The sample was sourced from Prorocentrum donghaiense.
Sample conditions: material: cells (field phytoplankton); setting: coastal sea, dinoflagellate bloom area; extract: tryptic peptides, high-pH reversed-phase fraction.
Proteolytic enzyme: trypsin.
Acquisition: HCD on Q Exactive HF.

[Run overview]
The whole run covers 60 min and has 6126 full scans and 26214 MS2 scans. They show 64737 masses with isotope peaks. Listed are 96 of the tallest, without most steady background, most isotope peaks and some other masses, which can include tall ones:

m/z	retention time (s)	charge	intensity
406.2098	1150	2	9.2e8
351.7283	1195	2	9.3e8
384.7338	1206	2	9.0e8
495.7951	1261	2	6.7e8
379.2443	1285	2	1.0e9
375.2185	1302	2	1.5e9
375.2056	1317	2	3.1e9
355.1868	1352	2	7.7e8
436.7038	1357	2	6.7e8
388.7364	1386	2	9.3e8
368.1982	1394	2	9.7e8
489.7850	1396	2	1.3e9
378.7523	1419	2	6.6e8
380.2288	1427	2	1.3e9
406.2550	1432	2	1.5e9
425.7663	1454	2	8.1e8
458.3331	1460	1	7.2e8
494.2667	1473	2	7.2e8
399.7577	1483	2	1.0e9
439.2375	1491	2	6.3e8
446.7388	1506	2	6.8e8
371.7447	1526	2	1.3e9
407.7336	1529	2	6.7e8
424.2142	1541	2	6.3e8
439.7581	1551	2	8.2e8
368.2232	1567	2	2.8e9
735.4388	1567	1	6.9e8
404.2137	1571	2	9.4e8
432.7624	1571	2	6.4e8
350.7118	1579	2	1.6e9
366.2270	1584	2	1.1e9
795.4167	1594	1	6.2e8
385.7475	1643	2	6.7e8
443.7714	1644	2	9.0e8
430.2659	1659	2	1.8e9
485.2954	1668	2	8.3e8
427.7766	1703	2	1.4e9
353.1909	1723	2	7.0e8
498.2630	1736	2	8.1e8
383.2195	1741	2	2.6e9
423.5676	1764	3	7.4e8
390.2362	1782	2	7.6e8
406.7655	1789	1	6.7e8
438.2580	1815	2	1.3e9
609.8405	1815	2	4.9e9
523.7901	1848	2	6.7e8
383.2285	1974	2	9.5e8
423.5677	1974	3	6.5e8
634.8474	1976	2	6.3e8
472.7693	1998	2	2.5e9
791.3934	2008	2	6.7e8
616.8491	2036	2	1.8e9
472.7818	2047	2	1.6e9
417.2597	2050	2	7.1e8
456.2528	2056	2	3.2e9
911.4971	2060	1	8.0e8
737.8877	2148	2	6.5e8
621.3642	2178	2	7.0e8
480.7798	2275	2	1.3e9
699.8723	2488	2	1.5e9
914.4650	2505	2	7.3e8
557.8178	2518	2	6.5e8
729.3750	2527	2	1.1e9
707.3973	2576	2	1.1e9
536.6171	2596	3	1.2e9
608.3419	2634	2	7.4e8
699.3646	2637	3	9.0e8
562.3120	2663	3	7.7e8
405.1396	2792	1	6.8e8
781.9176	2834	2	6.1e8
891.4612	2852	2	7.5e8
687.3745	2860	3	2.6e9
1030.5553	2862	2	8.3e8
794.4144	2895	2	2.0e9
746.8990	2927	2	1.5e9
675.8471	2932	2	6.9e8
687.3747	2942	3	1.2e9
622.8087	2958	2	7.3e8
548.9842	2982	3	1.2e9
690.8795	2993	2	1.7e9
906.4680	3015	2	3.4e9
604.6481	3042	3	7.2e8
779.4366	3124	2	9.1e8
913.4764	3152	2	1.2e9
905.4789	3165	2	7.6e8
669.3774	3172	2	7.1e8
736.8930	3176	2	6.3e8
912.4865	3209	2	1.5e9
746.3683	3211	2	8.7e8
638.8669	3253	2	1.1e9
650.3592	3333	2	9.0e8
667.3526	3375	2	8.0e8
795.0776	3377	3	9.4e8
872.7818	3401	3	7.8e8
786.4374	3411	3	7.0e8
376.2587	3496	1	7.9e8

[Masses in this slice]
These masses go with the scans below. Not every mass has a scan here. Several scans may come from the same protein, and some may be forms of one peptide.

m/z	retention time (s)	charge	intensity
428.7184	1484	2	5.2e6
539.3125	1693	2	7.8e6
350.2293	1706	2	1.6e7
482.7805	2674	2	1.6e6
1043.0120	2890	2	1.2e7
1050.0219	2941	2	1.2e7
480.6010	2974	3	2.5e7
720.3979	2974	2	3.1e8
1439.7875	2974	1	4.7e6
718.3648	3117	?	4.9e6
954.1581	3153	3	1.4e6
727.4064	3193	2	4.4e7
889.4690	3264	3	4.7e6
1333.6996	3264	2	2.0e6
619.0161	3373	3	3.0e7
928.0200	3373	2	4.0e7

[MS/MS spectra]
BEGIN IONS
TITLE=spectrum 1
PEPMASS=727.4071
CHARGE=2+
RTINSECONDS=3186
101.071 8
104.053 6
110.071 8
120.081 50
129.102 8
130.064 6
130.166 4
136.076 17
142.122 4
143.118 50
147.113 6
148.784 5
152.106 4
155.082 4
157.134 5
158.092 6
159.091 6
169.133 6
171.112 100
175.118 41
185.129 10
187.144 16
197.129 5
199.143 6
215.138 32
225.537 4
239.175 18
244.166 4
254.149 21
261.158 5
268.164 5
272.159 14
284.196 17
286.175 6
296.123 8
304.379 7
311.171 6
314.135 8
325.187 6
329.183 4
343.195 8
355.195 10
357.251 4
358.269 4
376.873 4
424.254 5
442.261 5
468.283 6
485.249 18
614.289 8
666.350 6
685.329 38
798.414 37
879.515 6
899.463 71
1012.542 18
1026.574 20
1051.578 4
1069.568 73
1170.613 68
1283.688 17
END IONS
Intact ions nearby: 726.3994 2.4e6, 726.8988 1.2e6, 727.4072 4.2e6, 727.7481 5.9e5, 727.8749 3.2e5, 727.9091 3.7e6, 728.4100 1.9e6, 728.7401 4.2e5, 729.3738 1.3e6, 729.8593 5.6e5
Ion assignments: nothing assigned
Sequences that fit: unknown

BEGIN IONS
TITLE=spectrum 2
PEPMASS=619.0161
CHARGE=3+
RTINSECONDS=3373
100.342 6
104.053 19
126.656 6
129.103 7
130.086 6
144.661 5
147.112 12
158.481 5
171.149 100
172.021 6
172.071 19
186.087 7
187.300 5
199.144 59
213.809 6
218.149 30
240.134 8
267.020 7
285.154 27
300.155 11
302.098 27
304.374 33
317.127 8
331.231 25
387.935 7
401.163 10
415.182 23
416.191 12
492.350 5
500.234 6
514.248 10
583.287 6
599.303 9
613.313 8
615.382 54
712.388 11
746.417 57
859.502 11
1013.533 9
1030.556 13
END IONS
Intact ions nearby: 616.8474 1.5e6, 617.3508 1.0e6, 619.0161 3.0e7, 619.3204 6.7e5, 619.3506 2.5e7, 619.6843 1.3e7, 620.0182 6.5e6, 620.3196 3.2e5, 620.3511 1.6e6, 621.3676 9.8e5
Ion assignments: 171.149: a2, 199.144: b2, 746.417: y7, 615.382: y6, 218.149: y2, 302.098: internal DGE, 285.154: internal LGN, 331.231: y3, 415.182: internal DGEL, 104.053: imm. M, 172.071: internal GN, 1030.556: y10, 147.112: y1, 859.502: y8, 300.155: internal GEL, 712.388: b7, 401.163: internal VDGE, 599.303: b6, 1013.533: y10-NH3, 317.127: internal MAN, 186.087: internal AN, 129.103: y1-H2O, 130.086: y1-NH3
Sequences that fit:
1. VVVDGELLGNLMANVLAK - 0.99

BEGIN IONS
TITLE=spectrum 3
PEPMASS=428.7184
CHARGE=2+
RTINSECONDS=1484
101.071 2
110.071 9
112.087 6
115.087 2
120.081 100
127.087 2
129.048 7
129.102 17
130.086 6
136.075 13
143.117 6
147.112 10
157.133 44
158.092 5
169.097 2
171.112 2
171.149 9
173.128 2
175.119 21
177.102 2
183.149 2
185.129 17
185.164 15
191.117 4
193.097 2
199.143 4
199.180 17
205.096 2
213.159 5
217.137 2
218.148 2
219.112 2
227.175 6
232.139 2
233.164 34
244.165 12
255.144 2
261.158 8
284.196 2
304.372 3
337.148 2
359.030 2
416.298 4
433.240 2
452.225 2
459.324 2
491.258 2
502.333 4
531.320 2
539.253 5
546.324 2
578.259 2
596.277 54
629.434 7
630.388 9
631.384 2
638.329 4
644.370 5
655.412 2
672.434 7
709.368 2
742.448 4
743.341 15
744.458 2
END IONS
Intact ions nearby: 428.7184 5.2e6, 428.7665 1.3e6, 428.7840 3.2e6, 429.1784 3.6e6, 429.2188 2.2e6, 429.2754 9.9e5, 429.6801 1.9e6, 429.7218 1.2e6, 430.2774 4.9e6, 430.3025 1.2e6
Ion assignments: 120.081: imm. F, 596.277: y6, 233.164: a2, 175.119: y1, 743.341: y7, 136.075: imm. Y, 261.158: b2, 112.087: imm. R-NH3, 539.253: y5, 158.092: y1-NH3, 578.259: y6-H2O, 452.225: y4, 205.096: internal FG, 177.102: internal FG-CO, 232.139: y2
Sequences that fit:
1. LFGSGYGR - 0.90

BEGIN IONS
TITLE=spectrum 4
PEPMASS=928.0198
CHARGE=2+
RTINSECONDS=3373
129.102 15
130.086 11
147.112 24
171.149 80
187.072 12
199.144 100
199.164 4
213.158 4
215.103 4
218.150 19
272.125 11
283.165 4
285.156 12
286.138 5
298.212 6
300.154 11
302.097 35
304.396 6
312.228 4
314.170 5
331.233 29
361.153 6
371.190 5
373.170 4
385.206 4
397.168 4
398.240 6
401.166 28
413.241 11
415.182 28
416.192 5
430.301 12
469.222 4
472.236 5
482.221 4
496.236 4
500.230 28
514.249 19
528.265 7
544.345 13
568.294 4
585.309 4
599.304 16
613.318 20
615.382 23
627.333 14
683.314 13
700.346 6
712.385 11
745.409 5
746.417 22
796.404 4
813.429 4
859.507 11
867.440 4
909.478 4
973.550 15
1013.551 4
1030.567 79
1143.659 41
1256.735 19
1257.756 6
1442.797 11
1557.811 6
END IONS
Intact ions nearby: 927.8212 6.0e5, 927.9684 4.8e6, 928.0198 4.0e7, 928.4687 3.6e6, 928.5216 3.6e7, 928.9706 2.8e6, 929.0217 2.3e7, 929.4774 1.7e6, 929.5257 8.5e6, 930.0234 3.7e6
The same neutral mass as scan 2, in a different charge state and at about the same time. The peaks in common include scan 2's b7, y1, y2, y3, y6, y7, y8 and y10.
Ion assignments: 199.144: b2, 171.149: a2, 1030.567: y10, 1143.659: y11, 302.097: internal DGE, 331.233: y3, 401.166: internal VDGE, 415.182: internal DGEL, 147.112: y1, 615.382: y6, 746.417: y7, 218.150: y2, 1256.735: y12, 599.304: b6, 973.550: y9, 129.102: y1-H2O, 544.345: y5, 285.156: internal LGN, 430.301: y4, 187.072: internal GE, 712.385: b7, 300.154: internal GEL, 272.125: internal VDG, 130.086: y1-NH3, 1442.797: y14, 859.507: y8, 413.241: b4, 398.240: internal LLGN, 298.212: b3, 1557.811: y15, 371.190: internal VVDG, 416.192: internal GNLM, 314.170: internal VVD, 215.103: internal VD, 213.158: internal VL, 1013.551: y10-NH3
Sequences that fit:
1. VVVDGELLGNLMANVLAK - 0.99

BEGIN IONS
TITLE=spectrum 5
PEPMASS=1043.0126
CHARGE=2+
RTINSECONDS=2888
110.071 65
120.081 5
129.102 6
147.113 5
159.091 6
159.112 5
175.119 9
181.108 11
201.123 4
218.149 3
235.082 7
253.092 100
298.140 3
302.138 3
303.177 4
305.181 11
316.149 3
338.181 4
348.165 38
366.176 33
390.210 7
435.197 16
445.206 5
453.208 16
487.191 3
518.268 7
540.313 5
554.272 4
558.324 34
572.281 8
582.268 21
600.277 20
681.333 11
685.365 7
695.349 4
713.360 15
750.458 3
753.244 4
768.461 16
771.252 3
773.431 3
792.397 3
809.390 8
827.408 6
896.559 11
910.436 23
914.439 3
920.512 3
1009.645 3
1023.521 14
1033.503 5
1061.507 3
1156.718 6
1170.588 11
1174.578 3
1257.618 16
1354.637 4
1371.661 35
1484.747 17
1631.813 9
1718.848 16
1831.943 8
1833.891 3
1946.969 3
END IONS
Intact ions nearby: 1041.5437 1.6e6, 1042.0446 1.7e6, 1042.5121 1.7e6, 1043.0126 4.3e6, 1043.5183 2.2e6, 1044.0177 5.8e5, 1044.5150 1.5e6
Ion assignments: 253.092: b2, 110.071: imm. H, 348.165: b3-H2O, 1371.661: y12, 366.176: b3, 910.436: y8, 582.268: b5-H2O, 600.277: b5, 1484.747: y13, 1257.618: y11, 453.208: b4, 1718.848: y15, 435.197: b4-H2O, 713.360: b6, 1023.521: y9, 1170.588: y10, 681.333: y6, 1631.813: y14, 175.119: y1, 572.281: a5, 809.390: y7, 1831.943: y16, 235.082: b2-H2O, 390.210: y4, 685.365: a6, 518.268: y5, 827.408: b7, 1033.503: prec-H2O++, 120.081: imm. F, 303.177: y3, 1354.637: y12-NH3, 338.181: a3, 695.349: b6-H2O, 201.123: internal IS, 1061.507: b9, 298.140: internal DIS-H2O, 1174.578: b10, 316.149: internal DIS, 914.439: b8, 1946.969: y17
Sequences that fit:
1. HDISFLNSFITQYQSGAR with an M+1 precursor - 0.90

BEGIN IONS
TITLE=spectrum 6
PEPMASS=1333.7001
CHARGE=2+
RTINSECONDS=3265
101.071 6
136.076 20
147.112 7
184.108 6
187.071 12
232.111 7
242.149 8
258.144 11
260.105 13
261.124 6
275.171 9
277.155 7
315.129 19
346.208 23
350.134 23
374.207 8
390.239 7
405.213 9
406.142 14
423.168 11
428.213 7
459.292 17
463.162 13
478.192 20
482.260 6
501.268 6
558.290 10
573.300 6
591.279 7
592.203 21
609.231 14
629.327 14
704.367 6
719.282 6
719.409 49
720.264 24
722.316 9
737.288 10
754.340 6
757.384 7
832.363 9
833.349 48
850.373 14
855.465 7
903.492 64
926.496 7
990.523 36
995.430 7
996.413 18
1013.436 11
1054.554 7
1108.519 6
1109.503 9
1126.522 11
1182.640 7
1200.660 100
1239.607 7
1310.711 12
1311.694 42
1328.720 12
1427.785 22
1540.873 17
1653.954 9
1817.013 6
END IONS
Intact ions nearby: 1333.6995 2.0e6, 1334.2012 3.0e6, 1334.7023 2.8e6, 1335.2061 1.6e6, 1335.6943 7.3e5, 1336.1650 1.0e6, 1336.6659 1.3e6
Ion assignments: 1200.660: y11, 903.492: y8, 719.409: y6, 833.349: b7-NH3, 1311.694: y12-NH3, 990.523: y9, 720.264: b6-NH3, 350.134: internal YGE, 346.208: y3, 1427.785: y13, 592.203: b5-NH3, 478.192: internal YGEQ, 136.076: imm. Y, 315.129: internal GEQ, 996.413: b8-NH3, 1540.873: y14, 459.292: y4, 406.142: b3-NH3, 629.327: internal PSPYLA, 609.231: b5, 850.373: b7, 260.105: b2, 463.162: b4-NH3, 187.071: internal GE, 1310.711: y12-H2O, 1328.720: y12, 423.168: b3, 1126.522: b9, 1013.436: b8, 258.144: y2-NH3, 558.290: internal PSPYL, 737.288: b6, 1653.954: y15, 275.171: y2, 405.213: internal QLY, 832.363: b7-H2O, 1109.503: b9-NH3, 242.149: internal QL, 374.207: internal PYL, 1239.607: b10, 147.112: y1, 995.430: b8-H2O, 428.213: internal GEQL, 1182.640: y11-H2O, 390.239: internal LYL, 232.111: a2, 277.155: internal LY, 573.300: internal PYLAQ, 719.282: b6-H2O, 261.124: internal PY, 1817.013: y16, 1108.519: b9-H2O, 101.071: a1, 482.260: internal PLSPS
Sequences that fit:
1. QMYGEQLYLLVQPLSPSPYLAQK - 0.99

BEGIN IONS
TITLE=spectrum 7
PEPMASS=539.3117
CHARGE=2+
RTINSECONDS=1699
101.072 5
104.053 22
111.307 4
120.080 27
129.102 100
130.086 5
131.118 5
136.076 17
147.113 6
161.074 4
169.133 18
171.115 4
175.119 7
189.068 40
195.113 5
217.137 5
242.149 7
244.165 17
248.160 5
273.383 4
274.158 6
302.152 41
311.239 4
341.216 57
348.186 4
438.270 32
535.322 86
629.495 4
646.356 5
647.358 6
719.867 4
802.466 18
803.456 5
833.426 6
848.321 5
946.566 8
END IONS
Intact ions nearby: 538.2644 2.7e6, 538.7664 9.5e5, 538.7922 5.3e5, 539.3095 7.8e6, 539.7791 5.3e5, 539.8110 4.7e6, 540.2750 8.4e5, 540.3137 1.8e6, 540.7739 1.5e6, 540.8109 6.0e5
Ion assignments: 129.102: y1-H2O, 535.322: y5, 341.216: y3, 302.152: b3, 189.068: b2, 438.270: y4, 104.053: imm. M, 244.165: y2, 946.566: y9, 242.149: internal LQ, 147.113: y1, 274.158: a3, 646.356: y6-NH3, 195.113: internal PP, 101.072: imm. Q, 130.086: y1-NH3, 161.074: a2
Sequences that fit:
1. MGILQPPPPK - 0.99

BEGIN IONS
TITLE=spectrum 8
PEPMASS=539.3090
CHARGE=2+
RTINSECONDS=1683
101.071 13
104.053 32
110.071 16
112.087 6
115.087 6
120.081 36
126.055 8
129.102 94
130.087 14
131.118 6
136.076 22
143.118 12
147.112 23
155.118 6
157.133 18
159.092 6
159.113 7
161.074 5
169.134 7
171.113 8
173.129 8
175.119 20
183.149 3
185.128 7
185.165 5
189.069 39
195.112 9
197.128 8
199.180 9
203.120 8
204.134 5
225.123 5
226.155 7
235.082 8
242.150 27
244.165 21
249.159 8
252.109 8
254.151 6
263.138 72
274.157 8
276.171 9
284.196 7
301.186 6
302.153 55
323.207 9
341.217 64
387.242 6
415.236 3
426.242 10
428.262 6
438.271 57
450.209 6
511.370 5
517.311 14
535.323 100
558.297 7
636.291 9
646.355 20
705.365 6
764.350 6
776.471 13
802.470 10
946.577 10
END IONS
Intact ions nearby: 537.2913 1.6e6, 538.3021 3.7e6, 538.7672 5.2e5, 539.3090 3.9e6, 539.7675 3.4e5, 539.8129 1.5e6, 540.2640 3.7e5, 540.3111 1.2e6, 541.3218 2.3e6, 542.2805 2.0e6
Same precursor as scan 7 and at about the same time. The peaks in common include scan 7's b2, b3, y1, y2, y3, y4, y5 and y9.
Ion assignments: 535.323: y5, 129.102: y1-H2O, 341.217: y3, 438.271: y4, 302.153: b3, 189.069: b2, 104.053: imm. M, 242.150: internal LQ, 147.112: y1, 244.165: y2, 646.355: y6-NH3, 130.087: y1-NH3, 101.071: imm. Q, 776.471: y7, 143.118: internal GI-CO, 946.577: y9, 323.207: y3-H2O, 195.112: internal PP, 171.113: internal GI, 274.157: a3, 226.155: y2-H2O, 284.196: internal GIL, 387.242: a4, 161.074: a2, 415.236: b4
Sequences that fit:
1. MGILQPPPPK - 0.99

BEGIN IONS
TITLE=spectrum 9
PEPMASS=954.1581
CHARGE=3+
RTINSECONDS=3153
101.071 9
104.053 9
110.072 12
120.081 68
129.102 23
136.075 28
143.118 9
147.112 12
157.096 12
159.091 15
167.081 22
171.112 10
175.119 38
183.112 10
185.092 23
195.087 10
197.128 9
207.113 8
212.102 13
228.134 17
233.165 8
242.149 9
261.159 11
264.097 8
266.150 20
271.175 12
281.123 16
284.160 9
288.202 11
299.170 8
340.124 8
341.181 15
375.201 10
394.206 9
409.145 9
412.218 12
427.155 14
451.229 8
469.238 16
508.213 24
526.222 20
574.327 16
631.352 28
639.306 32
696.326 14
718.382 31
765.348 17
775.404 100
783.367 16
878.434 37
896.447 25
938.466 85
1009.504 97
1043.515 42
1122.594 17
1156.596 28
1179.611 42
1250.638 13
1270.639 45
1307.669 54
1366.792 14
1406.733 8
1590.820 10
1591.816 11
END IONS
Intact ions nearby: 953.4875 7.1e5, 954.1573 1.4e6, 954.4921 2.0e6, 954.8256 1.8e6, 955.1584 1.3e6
Ion assignments: nothing assigned
Sequences that fit: unidentified

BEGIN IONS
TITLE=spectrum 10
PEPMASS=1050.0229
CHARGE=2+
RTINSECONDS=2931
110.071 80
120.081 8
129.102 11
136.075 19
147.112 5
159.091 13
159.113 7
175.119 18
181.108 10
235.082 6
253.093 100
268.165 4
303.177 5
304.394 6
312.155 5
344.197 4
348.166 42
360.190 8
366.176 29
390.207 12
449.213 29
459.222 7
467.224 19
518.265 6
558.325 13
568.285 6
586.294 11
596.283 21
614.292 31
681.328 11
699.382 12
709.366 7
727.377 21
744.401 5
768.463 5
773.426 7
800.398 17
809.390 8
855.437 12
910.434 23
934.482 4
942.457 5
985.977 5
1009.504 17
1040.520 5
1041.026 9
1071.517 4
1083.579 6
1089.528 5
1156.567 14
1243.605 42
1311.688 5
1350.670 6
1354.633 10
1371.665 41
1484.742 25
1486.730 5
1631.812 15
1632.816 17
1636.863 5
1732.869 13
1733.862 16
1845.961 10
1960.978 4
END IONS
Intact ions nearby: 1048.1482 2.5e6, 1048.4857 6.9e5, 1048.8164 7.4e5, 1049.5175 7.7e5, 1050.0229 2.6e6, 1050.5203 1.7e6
Ion assignments: nothing assigned
Sequences that fit: no confident match

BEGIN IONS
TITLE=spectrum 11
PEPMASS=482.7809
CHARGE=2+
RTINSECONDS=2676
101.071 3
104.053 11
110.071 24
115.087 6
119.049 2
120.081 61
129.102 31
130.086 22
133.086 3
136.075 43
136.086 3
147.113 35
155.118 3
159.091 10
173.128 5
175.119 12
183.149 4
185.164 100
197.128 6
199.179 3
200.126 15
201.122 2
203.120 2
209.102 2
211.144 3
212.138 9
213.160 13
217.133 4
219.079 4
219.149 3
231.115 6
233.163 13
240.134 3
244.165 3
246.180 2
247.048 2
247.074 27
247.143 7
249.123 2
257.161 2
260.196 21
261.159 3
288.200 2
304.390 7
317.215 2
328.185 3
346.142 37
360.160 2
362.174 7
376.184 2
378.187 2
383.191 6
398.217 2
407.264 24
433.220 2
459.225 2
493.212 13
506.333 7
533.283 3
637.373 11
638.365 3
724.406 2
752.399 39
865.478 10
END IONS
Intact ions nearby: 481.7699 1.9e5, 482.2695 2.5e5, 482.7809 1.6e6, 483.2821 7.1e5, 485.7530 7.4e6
Ion assignments: 185.164: a2, 120.081: imm. F, 752.399: y6, 346.142: internal DMV, 147.113: y1, 129.102: y1-H2O, 247.074: internal DM, 407.264: y3, 130.086: y1-NH3, 260.196: y2, 493.212: internal DMVF, 213.160: b2, 233.163: internal FL-CO, 104.053: imm. M, 637.373: y5, 865.478: y7, 247.143: internal VF, 506.333: y4, 231.115: internal MV, 219.079: internal DM-CO, 219.149: internal VF-CO, 261.159: internal FL, 328.185: b3, 459.225: b4, 203.120: internal MV-CO, 360.160: internal IDM, 378.187: internal MVF
Sequences that fit:
1. VIDMVFLK - 0.50
2. VLDMVFLK - 0.50
Mass alone cannot separate the I and L versions.

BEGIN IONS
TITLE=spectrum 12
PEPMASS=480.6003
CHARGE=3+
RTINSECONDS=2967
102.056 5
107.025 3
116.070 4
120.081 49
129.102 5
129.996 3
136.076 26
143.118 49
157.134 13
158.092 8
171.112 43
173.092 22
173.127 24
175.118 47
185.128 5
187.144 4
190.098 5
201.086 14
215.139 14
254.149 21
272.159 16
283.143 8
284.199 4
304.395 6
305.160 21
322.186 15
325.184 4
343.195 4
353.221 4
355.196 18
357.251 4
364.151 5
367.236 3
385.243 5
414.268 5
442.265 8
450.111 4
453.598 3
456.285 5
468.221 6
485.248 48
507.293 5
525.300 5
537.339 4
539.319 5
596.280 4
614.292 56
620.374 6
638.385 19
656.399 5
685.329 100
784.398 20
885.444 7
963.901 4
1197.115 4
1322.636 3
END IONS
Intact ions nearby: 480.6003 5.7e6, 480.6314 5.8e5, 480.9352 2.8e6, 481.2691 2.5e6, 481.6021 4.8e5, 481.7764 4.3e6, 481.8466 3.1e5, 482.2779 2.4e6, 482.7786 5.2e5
Ion assignments: 685.329: y5, 614.292: y4, 143.118: a2, 120.081: imm. F, 485.248: y3, 175.118: y1, 171.112: b2, 136.076: imm. Y, 173.092: internal AE-CO, 254.149: internal LTG-H2O, 305.160: y2-NH3, 784.398: y6, 638.385: b7-H2O, 272.159: internal LTG, 322.186: y2, 215.139: internal LT, 201.086: internal AE, 157.134: internal AL-CO, 158.092: y1-NH3, 442.265: b5, 885.444: y7, 468.221: y3-NH3, 185.128: internal AL, 414.268: a5, 385.243: b4, 656.399: b7, 364.151: internal AEY, 102.056: imm. E, 343.195: internal ALTG, 187.144: internal LT-CO, 596.280: y4-H2O, 537.339: b6-H2O, 284.199: b3, 357.251: a4, 367.236: b4-H2O
Sequences that fit:
1. VALTGLTVAEYFR - 0.99

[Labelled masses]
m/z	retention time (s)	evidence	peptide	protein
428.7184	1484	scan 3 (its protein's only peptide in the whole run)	LFGSGYGR	Uncharacterized protein (A0ABN9RTI1) (rests on one peptide)
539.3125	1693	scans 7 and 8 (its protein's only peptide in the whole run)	MGILQPPPPK	Uncharacterized protein (A0ABN9URB3) (rests on one peptide)
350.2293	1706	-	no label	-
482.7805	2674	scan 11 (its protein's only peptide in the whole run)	VIDMVFLK (I or L uncertain)	Uncharacterized protein (A0ABN9X5X3) (rests on one peptide)
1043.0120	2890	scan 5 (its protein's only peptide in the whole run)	HDISFLNSFITQYQSGAR with an M+1 precursor	Uncharacterized protein (A0ABN9UP00) (rests on one peptide)
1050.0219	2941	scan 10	no label	-
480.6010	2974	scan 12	VALTGLTVAEYFR	ATP synthase subunit beta (A0ABN9W8K3)
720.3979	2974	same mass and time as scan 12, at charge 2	VALTGLTVAEYFR	ATP synthase subunit beta (A0ABN9W8K3)
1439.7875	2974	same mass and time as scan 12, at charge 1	VALTGLTVAEYFR	ATP synthase subunit beta (A0ABN9W8K3)
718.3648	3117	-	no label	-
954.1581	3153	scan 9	no label	-
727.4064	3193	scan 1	no label	-
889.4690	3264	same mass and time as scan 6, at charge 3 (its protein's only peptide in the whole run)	QMYGEQLYLLVQPLSPSPYLAQK	PABC domain-containing protein (A0ABN9UVH1) (rests on one peptide)
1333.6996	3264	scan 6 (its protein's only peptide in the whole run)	QMYGEQLYLLVQPLSPSPYLAQK	PABC domain-containing protein (A0ABN9UVH1) (rests on one peptide)
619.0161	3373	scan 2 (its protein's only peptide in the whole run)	VVVDGELLGNLMANVLAK	Uncharacterized protein (A0ABN9QKU8) (rests on one peptide)
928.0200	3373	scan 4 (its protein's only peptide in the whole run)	VVVDGELLGNLMANVLAK	Uncharacterized protein (A0ABN9QKU8) (rests on one peptide)